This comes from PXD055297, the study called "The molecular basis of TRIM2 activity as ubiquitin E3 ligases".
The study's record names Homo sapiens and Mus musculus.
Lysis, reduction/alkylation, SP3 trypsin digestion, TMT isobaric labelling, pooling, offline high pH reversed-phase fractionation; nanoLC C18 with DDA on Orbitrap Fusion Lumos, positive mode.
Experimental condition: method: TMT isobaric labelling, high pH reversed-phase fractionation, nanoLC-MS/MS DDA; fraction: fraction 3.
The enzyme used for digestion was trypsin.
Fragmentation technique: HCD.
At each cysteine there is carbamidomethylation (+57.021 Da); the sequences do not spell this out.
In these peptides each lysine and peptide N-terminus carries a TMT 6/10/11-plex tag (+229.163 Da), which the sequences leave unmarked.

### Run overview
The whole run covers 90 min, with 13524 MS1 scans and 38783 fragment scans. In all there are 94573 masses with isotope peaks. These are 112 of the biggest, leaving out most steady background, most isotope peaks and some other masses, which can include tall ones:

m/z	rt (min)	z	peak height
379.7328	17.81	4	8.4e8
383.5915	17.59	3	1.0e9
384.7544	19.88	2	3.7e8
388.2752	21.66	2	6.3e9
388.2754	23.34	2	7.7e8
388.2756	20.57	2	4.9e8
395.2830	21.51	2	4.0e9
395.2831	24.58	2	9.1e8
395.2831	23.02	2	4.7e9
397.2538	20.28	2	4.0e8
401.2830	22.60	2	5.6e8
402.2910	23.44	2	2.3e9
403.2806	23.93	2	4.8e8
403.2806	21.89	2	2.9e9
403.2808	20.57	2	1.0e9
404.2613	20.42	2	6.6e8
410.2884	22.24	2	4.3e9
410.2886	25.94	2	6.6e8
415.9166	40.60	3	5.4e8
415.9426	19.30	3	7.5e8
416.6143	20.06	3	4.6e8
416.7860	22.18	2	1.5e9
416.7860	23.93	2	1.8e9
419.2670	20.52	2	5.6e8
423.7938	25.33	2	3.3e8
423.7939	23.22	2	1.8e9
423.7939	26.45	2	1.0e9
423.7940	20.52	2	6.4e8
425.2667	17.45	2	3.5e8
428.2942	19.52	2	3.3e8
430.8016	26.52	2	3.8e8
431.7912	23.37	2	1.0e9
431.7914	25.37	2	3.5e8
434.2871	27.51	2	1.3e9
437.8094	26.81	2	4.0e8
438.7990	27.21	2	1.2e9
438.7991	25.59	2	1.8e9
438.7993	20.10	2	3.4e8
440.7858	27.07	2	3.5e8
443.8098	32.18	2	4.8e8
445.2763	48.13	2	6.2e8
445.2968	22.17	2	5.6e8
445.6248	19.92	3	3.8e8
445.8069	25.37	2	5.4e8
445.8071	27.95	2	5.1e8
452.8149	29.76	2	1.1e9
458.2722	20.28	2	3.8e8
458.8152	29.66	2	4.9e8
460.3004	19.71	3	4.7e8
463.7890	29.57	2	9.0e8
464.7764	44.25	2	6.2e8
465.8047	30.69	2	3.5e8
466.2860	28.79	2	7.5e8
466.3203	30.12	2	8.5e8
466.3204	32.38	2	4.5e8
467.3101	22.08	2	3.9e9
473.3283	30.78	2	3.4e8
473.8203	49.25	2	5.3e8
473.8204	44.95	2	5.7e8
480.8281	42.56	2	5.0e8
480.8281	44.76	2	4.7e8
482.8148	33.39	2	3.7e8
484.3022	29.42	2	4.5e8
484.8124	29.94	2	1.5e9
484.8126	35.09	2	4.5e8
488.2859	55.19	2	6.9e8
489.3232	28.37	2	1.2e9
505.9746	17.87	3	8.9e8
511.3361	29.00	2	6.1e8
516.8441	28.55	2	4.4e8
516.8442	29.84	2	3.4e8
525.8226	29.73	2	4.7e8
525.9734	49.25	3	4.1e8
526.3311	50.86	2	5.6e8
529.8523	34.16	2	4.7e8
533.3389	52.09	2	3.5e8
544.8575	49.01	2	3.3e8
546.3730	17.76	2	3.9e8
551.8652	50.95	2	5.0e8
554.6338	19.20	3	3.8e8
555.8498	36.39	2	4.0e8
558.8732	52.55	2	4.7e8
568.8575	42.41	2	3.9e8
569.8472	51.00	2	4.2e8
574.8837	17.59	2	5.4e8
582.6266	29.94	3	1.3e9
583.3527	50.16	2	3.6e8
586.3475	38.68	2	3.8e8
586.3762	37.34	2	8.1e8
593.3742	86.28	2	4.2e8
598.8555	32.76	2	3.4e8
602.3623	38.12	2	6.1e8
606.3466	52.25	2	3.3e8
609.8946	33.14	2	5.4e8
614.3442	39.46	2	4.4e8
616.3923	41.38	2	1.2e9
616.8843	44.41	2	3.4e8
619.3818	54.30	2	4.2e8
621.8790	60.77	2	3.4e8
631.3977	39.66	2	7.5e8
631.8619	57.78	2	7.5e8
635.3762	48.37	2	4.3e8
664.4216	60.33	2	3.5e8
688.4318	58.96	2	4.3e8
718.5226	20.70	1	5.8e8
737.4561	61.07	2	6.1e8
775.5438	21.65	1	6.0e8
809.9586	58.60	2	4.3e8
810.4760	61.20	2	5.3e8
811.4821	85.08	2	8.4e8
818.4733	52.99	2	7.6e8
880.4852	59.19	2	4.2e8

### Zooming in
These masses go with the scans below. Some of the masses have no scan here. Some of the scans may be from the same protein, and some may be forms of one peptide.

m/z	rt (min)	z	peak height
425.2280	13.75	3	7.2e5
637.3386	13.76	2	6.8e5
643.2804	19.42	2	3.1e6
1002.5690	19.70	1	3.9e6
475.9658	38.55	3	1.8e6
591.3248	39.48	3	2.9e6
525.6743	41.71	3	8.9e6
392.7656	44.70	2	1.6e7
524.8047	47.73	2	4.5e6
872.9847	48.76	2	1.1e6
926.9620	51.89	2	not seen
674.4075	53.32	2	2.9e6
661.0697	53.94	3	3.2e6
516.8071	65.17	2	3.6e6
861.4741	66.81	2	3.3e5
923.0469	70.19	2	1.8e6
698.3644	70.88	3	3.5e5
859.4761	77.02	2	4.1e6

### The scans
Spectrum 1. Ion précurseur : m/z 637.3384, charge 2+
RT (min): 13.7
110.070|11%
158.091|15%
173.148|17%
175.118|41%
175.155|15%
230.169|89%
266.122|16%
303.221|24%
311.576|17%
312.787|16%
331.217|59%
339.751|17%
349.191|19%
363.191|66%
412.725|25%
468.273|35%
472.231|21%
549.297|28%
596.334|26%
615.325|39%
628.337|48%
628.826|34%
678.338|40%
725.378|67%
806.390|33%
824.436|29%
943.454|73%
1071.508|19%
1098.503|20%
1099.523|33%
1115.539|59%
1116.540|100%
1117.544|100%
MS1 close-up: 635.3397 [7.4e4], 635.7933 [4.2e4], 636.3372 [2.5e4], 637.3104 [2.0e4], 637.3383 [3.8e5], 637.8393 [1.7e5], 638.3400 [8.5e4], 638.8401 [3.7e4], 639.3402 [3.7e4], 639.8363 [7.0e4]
Top hit: THQEVTSSR
P(correct): 99%
Labelled peaks:
- 230.17: whole tag
- 943.45: y8+
- 725.38: b4+
- 363.19: b4++
- 331.22: b1+
- 175.12: y1+
- 678.34: y6+
- 468.27: b2+
- 628.83: precursor-NH3++
- 806.39: y7+
- 824.44: b5+
- 549.30: y5+
- 596.33: b3+
- 412.73: b5++
- 303.22: a1+
- 472.23: y8++
- 266.12: int(HQ)
- 158.09: y1-NH3+
- 110.07: Imm-H

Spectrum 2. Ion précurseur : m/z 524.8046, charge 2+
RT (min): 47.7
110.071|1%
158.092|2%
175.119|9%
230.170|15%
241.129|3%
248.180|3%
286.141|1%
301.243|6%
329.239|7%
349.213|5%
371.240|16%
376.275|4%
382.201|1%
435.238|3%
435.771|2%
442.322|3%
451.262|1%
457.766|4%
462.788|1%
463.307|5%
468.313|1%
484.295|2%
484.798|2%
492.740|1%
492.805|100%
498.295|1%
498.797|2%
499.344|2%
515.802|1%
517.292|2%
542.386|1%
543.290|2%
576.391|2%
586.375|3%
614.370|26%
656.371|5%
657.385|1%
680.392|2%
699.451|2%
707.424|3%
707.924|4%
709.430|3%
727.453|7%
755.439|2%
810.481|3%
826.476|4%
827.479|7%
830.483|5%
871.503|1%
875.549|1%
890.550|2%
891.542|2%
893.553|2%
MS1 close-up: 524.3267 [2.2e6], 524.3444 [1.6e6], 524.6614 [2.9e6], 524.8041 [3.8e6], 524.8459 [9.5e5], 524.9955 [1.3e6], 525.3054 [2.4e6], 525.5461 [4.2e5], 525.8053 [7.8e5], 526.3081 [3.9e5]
Top hit: VLGDLM(+15.99)R
P(correct): 98%
Labelled peaks:
- 492.81: precursor-CH4SO++
- 614.37: b4+
- 371.24: y3-CH4SO+
- 230.17: whole tag
- 175.12: y1+
- 329.24: b1+
- 727.45: b5+
- 301.24: a1+
- 656.37: y6-CH4SO+
- 586.38: a4+
- 435.24: y3+
- 442.32: b2+
- 158.09: y1-NH3+
- 543.29: y5-CH4SO+
- 499.34: b3+
- 515.80: precursor-H2O++
- 286.14: int(LGD)

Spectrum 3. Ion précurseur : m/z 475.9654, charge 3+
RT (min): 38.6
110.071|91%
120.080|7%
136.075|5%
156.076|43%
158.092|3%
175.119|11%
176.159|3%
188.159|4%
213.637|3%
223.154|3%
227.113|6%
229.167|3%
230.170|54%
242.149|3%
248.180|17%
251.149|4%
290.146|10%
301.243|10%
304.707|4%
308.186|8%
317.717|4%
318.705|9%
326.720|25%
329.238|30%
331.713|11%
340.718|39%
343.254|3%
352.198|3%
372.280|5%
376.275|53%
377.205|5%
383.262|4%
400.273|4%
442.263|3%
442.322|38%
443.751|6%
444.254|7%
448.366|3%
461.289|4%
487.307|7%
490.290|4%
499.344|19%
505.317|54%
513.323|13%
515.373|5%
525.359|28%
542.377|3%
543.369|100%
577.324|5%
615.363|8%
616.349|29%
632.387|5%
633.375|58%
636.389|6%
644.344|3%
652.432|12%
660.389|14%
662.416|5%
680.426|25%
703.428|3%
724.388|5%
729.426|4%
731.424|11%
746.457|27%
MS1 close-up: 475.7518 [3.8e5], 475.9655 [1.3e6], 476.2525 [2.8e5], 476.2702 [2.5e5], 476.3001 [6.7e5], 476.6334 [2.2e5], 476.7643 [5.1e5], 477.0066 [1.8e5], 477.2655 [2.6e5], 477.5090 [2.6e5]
Top hit: VITHLQEK
P(correct): 99%
Labelled peaks:
- 543.37: b3+
- 110.07: Imm-H
- 633.38: y3+
- 505.32: y2+
- 230.17: whole tag
- 376.28: y1+
- 340.72: b4++
- 442.32: b2+
- 329.24: b1+
- 616.35: y3-NH3+
- 525.36: b3-H2O+
- 746.46: y4+
- 680.43: b4+
- 652.43: a4+
- 331.71: b4-H2O++
- 301.24: a1+
- 615.36: y3-H2O+
- 308.19: y3-H2O++
- 487.31: y2-H2O+
- 515.37: a3+
- 662.42: b4-H2O+
- 461.29: b6++
- 729.43: y4-NH3+
- 251.15: int(HL)
- 352.20: int(ITH)
- 223.15: int(HL-CO)
- 442.26: y5++
- 242.15: int(LQ)

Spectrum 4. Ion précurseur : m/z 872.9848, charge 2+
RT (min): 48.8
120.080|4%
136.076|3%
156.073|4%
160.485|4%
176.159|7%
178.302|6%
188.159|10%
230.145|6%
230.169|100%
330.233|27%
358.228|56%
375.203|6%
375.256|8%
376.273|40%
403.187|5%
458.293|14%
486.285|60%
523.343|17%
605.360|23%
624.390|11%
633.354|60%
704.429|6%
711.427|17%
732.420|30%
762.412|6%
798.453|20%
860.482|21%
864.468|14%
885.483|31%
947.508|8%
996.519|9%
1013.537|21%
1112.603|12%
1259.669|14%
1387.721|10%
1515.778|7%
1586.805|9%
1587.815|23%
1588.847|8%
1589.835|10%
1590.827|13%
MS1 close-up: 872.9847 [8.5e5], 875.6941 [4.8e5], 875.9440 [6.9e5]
Top hit: QQFVQSSSTFK
P(correct): 99%
Labelled peaks:
- 230.17: whole tag
- 486.29: b2+
- 633.35: b3+
- 358.23: b1+
- 376.27: y1+
- 885.48: y6+
- 732.42: b4+
- 330.23: a1+
- 605.36: a3+
- 860.48: b5+
- 1013.54: y7+
- 798.45: y5+
- 523.34: y2+
- 711.43: y4+
- 1259.67: y9+
- 458.29: a2+
- 864.47: precursor-NH3++
- 1112.60: y8+
- 624.39: y3+
- 1387.72: y10+
- 996.52: y7-NH3+
- 947.51: b6+
- 704.43: a4+
- 375.20: int(QFV)
- 120.08: Imm-F

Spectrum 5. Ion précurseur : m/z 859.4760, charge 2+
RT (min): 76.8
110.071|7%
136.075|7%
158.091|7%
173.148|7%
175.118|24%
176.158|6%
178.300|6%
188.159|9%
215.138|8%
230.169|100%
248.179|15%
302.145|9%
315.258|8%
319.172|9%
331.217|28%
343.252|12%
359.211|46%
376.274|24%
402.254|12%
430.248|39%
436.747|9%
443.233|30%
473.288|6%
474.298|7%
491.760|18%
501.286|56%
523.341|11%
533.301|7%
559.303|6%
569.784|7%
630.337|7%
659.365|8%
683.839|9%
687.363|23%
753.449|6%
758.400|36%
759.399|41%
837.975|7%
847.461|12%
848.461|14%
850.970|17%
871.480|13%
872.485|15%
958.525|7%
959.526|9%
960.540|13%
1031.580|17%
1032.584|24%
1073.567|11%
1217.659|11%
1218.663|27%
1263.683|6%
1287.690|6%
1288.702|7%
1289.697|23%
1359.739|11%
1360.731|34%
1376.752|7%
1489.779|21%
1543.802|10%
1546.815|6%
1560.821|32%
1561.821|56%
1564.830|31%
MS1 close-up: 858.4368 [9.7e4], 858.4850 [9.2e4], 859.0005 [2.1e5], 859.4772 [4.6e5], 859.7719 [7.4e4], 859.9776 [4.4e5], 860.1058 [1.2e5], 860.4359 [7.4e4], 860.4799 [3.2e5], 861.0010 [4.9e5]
Top hit: EAAWAISNLTISGR
P(correct): 99%
Labelled peaks:
- 230.17: whole tag
- 501.29: b3+
- 359.21: b1+
- 430.25: b2+
- 758.40: b5+
- 331.22: a1+
- 175.12: y1+
- 687.36: b4+
- 1031.58: y10+
- 850.97: precursor-NH3++
- 871.48: b6+
- 960.54: y9+
- 847.46: y8+
- 402.25: a2+
- 1359.74: y13+
- 1217.66: y11+
- 319.17: y3+
- 302.15: y3-NH3+
- 959.53: b7+ M+1
- 659.37: a4+
- 958.53: b7+
- 533.30: y5+
- 1288.70: y12+
- 158.09: y1-NH3+
- 473.29: a3+

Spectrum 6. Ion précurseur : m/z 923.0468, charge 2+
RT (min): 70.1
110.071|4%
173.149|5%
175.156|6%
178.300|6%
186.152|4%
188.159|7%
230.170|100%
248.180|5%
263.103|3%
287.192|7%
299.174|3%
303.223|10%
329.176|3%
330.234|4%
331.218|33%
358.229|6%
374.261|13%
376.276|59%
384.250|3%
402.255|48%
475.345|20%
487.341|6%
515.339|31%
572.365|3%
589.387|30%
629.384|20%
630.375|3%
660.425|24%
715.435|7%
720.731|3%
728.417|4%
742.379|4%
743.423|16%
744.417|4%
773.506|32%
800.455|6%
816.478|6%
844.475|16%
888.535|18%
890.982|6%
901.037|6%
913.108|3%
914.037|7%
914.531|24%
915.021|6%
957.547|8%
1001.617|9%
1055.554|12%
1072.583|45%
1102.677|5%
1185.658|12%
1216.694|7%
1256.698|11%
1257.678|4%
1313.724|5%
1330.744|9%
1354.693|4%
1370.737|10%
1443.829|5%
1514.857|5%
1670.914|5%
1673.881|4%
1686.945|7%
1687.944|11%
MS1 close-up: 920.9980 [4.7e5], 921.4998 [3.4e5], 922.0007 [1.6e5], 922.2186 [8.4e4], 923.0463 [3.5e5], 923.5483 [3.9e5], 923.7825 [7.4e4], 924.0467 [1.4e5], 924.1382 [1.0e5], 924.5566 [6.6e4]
Top hit: TALNNTLDLANVK
P(correct): 99%
Labelled peaks:
- 230.17: whole tag
- 376.28: y1+
- 402.26: b2+
- 1072.58: b8+
- 331.22: b1+
- 773.51: y5+
- 515.34: b3+
- 589.39: y3+
- 914.53: precursor-NH3++
- 660.43: y4+
- 475.35: y2+
- 629.38: b4+
- 888.54: y6+
- 844.48: b6+
- 743.42: b5+
- 374.26: a2+
- 1185.66: b9+
- 1055.55: b8-NH3+
- 1256.70: b10+
- 303.22: a1+
- 1370.74: b11+
- 1001.62: y7+
- 1330.74: y10+
- 957.55: b7+
- 715.44: a5+
- 914.04: precursor-H2O++
- 1216.69: y9+
- 487.34: a3+
- 816.48: a6+
- 1313.72: y10-NH3+
- 1443.83: y11+
- 1102.68: y8+
- 1514.86: y12+
- 572.37: y3-NH3+
- 384.25: b2-H2O+

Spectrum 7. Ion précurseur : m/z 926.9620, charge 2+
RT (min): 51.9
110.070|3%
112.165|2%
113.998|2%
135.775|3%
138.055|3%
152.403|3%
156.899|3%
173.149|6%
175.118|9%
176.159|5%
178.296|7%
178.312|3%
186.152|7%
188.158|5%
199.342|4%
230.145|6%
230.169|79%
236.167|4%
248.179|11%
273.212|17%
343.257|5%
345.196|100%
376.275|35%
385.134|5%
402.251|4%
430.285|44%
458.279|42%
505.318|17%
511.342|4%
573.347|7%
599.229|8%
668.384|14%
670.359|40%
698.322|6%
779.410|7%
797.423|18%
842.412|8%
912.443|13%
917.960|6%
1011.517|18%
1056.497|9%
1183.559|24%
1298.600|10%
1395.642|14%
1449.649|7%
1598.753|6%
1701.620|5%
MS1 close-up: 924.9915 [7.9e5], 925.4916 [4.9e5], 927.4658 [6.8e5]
Top hit: DLPN(+0.98)GDVDEYEK
P(correct): 99%
Labelled peaks:
- 345.20: b1+
- 230.17: whole tag
- 430.29: a2+
- 458.28: b2+
- 670.36: b4+
- 376.28: y1+
- 1183.56: y8+
- 1011.52: y6+
- 797.42: y4+
- 505.32: y2+
- 668.38: y3+
- 1395.64: y10+
- 912.44: y5+
- 1298.60: y9+
- 1056.50: b8+
- 599.23: int(PN(+0.98)GDVD)
- 842.41: b6+
- 779.41: y4-H2O+
- 917.96: precursor-H2O++
- 698.32: y10++
- 385.13: int(PN(+0.98)GD)

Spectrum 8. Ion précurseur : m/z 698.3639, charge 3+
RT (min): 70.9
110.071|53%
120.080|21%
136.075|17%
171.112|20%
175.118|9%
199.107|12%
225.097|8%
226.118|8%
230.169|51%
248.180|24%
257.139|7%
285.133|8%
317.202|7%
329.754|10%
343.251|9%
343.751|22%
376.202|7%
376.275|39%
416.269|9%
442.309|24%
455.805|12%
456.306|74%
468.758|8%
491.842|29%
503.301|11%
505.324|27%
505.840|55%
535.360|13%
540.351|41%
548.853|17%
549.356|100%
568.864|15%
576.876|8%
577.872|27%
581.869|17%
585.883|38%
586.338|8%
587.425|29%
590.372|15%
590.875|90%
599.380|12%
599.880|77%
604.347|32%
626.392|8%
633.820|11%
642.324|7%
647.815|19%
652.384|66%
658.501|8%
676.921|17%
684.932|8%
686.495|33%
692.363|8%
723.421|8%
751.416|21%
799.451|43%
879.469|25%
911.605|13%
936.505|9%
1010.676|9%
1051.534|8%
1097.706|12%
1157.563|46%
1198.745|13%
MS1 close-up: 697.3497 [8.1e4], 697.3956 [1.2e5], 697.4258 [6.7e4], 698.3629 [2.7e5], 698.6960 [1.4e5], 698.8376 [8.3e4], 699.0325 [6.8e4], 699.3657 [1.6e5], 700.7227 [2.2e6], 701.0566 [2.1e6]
Top hit: SVSTFQYDHFFEK
P(correct): 99%
Labelled peaks:
- 652.38: y3+
- 110.07: Imm-H
- 230.17: whole tag
- 1157.56: b8+
- 799.45: y4+
- 376.28: y1+
- 604.35: b4+
- 879.47: b6+
- 751.42: b5+
- 120.08: Imm-F
- 647.82: b9++
- 136.08: Imm-Y
- 503.30: b3+
- 416.27: b2+
- 936.51: y5+
- 1051.53: y6+
- 692.36: precursor-H2O+++
- 468.76: y5++
- 723.42: a5+
- 586.34: b4-H2O+
- 317.20: b1+

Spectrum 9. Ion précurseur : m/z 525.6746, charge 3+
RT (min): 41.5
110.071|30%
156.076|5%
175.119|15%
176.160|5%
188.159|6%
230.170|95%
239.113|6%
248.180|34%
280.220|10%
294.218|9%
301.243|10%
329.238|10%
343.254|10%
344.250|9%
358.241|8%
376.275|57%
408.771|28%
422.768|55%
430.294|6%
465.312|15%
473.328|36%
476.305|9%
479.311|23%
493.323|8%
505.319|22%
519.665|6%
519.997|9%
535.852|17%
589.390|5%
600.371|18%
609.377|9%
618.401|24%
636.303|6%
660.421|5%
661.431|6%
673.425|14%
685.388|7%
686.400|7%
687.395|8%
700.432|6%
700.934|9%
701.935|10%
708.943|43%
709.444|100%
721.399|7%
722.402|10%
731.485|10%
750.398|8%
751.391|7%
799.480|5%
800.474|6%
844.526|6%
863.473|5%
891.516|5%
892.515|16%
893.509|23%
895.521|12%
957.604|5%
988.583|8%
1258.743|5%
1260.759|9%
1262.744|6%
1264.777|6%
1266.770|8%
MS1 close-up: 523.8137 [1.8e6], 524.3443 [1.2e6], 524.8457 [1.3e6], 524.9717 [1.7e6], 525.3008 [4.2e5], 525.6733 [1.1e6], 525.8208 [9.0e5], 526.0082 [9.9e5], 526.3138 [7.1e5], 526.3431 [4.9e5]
Top hit: KQEILEK
P(correct): 65%
Close rivals: KQELLEK, probability 35%
These differ only by I and L, which have the same mass.
Labelled peaks (best match):
- 230.17: whole tag
- 376.28: y1+
- 422.77: b3++
- 618.40: y3+
- 479.31: b4++
- 505.32: y2+
- 600.37: b6++
- 535.85: b5++
- 731.49: y4+
- 294.22: b1++
- 520.00: precursor-NH3+++
- 988.58: y6+
- 358.24: b2++
- 844.53: b3+
- 519.67: precursor-H2O+++
- 957.60: b4+

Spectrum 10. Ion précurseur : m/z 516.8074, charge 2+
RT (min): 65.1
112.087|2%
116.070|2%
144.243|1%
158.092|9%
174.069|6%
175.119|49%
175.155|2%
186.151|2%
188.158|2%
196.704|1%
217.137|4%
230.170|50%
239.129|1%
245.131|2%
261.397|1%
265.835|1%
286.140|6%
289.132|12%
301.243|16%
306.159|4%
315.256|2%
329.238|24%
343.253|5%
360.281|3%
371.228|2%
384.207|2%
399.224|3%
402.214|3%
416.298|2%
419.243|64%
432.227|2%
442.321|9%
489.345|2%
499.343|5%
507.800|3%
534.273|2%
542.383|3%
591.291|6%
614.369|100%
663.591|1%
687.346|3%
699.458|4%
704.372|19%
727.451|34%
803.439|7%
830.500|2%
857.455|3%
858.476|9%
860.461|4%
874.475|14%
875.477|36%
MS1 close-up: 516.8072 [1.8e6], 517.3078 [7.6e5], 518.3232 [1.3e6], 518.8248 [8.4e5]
Against scan 2, the neutral mass is about 15.99 Da lighter. The peaks in common include that scan's b1+, b2+, b3+, b4+, b5+ and y1+. Moved by the same mass: that scan's y3+ to 419.24.
Top hit: VLGDLMR
P(correct): 99%
Labelled peaks:
- 614.37: b4+
- 419.24: y3+
- 230.17: whole tag
- 175.12: y1+
- 727.45: b5+
- 329.24: b1+
- 704.37: y6+
- 301.24: a1+
- 289.13: y2-NH3+
- 158.09: y1-NH3+
- 442.32: b2+
- 591.29: y5+
- 286.14: int(LGD)
- 499.34: b3+
- 306.16: y2+
- 699.46: a5+
- 217.14: int(LM-CO)
- 399.22: int(LGDL)
- 507.80: precursor-H2O++
- 402.21: y3-NH3+
- 687.35: y6-NH3+
- 534.27: y4+
- 245.13: int(LM)
- 112.09: Imm-R-NH3

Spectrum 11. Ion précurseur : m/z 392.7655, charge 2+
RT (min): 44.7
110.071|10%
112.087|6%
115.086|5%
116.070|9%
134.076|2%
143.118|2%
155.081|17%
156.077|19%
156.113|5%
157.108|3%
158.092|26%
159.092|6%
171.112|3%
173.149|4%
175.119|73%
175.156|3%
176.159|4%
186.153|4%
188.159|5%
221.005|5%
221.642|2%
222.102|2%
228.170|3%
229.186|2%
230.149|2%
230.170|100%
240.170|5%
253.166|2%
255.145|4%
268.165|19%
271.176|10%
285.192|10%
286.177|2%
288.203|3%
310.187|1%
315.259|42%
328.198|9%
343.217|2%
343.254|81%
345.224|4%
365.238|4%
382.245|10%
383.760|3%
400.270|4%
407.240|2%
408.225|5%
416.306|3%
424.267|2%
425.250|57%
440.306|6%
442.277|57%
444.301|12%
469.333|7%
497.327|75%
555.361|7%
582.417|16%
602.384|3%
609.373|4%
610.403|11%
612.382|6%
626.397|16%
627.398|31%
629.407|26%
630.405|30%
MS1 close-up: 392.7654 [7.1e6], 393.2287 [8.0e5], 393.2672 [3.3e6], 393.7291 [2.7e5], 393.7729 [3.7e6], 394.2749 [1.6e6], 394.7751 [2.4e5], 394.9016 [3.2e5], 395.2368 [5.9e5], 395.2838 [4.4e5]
Top hit: not identified

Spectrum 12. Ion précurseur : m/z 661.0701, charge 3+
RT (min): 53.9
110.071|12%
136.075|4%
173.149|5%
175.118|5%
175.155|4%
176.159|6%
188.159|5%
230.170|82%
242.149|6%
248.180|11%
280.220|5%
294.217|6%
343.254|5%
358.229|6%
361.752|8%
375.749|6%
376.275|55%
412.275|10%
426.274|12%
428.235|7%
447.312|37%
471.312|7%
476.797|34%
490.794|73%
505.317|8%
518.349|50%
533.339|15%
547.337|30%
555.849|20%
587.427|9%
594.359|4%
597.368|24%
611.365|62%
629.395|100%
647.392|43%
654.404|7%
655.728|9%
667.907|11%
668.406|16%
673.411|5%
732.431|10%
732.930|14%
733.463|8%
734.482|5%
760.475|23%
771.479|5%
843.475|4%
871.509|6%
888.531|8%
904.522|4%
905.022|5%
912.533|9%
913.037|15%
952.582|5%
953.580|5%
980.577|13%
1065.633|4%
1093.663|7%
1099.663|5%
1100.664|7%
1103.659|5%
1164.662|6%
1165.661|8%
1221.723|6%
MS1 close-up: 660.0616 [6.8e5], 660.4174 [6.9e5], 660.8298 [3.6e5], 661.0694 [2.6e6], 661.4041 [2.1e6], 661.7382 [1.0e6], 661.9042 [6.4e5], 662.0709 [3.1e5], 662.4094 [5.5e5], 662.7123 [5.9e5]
Top hit: KYTELQLEAAK
P(correct): 99%
Labelled peaks:
- 230.17: whole tag
- 490.79: b4++
- 611.37: b6++
- 376.28: y1+
- 518.35: y3+
- 647.39: y4+
- 447.31: y2+
- 547.34: b5++
- 760.48: y5+
- 668.41: b7++ M+1
- 732.93: b8++ M+1
- 980.58: b4+
- 426.27: b3++
- 667.91: b7++
- 732.43: b8++
- 587.43: b1+
- 733.46: b2-NH3+
- 888.53: y6+
- 1093.66: b5+
- 294.22: b1++
- 375.75: b2++
- 871.51: y6-NH3+
- 1221.72: b6+
- 242.15: int(LQ)
- 953.58: a4+ M+1
- 952.58: a4+
- 136.08: Imm-Y

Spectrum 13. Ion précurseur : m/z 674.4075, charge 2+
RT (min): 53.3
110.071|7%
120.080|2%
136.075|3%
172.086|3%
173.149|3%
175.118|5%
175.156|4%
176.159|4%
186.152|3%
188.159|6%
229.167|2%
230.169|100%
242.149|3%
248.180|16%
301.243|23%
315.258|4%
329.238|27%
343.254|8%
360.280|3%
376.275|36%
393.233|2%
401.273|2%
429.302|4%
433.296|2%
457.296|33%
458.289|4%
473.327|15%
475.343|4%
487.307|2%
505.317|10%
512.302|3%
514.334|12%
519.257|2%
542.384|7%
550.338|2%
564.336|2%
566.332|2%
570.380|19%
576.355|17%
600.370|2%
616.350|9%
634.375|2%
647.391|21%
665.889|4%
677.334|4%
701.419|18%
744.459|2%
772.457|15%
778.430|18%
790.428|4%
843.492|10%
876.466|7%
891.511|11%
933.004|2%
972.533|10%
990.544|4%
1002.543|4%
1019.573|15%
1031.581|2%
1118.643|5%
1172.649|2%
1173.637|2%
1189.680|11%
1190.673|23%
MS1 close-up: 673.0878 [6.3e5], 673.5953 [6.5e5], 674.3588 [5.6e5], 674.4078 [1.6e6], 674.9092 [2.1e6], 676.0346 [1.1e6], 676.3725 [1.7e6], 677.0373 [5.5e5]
Top hit: VQLMAAEK
P(correct): 99%
Labelled peaks:
- 230.17: whole tag
- 376.28: y1+
- 457.30: b2+
- 329.24: b1+
- 301.24: a1+
- 647.39: y4+
- 570.38: b3+
- 701.42: b4+
- 778.43: y5+
- 576.36: y3+
- 772.46: b5+
- 1019.57: y7+
- 891.51: y6+
- 505.32: y2+
- 972.53: b7+
- 843.49: b6+
- 542.38: a3+
- 429.30: a2+
- 665.89: precursor-NH3++
- 1002.54: y7-NH3+
- 242.15: int(QL)
- 487.31: y2-H2O+
- 744.46: a5+

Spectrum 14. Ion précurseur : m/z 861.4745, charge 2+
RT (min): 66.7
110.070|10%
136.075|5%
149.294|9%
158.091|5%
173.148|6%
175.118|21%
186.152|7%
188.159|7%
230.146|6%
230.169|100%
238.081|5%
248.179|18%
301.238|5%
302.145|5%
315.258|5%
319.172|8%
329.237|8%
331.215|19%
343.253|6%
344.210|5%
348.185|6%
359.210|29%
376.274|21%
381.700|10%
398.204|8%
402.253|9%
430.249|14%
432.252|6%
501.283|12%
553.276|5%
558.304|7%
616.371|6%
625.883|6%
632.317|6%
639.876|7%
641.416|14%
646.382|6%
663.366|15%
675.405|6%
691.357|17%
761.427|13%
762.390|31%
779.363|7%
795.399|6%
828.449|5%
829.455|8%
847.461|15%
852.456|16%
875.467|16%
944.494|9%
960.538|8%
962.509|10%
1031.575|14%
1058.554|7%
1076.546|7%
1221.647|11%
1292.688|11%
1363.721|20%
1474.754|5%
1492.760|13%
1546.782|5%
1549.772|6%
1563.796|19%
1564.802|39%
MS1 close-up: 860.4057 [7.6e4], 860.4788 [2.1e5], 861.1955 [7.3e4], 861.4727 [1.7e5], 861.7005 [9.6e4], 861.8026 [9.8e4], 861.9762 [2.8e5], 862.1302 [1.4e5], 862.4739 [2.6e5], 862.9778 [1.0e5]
Relative to scan 5, the neutral mass is about 4.00 Da heavier. The peaks in common include that scan's b1+, b2+, b3+, y1+, y3+, y8+, y9+ and y10+. Moved by the same mass: scan 5's b4+ to 691.36, b5+ to 762.39, b6+ to 875.47, b7+ to 962.51, y11+ to 1221.65.
Top hit: EAAW(+3.99)AISNLTISGR
P(correct): 90%
Labelled peaks:
- 230.17: whole tag
- 762.39: b5+
- 359.21: b1+
- 175.12: y1+
- 1363.72: y13+
- 331.22: a1+
- 691.36: b4+
- 875.47: b6+
- 852.46: precursor-H2O++
- 663.37: a4+
- 847.46: y8+
- 1031.58: y10+
- 430.25: b2+
- 501.28: b3+
- 1221.65: y11+
- 1292.69: y12+
- 962.51: b7+
- 944.49: b7-H2O+
- 402.25: a2+
- 829.46: y8-H2O+
- 319.17: y3+
- 960.54: y9+
- 1076.55: b8+
- 646.38: y6+
- 432.25: y4+
- 158.09: y1-NH3+
- 302.15: y3-NH3+

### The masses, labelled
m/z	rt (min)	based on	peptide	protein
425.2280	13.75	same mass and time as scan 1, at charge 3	THQEVTSSR	Washc5
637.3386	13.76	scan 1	THQEVTSSR	Washc5
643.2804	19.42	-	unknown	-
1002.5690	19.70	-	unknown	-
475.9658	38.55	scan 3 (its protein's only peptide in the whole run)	VITHLQEK	Golga1 (rests on one peptide)
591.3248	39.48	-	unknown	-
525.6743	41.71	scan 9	KQEILEK (I or L uncertain)	Rbm26 (or a close relative)
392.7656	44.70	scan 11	unknown	-
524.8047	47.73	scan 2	VLGDLM(+15.99)R	Nup85
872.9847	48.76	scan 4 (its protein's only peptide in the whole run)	QQFVQSSSTFK	Pcdh17 (rests on one peptide)
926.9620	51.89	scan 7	DLPN(+0.98)GDVDEYEK	Ddx50
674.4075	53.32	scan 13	VQLMAAEK	Rnf20
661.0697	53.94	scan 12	KYTELQLEAAK	Rbm26
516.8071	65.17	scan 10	VLGDLMR	Nup85
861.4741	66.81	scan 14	EAAW(+3.99)AISNLTISGR	Kpna3 (or a close relative)
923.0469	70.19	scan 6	TALNNTLDLANVK	Washc5
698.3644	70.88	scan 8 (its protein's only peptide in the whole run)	SVSTFQYDHFFEK	Alas1 (rests on one peptide)
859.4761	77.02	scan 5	EAAWAISNLTISGR	Kpna3 (or a close relative)

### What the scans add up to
- Scans 1 and 6: 2 peptides of WASH complex subunit 5 (Washc5, Q8C2E7). These scans cover residues 312-324 and 851-859 of its 1159 residues.
- Scans 9 and 12: 2 peptides of RNA-binding protein 26 (Rbm26, Q6NZN0). These scans cover residues 746-752 and 842-852 of its 1012 residues. 1 of the peptides could also come from a close relative.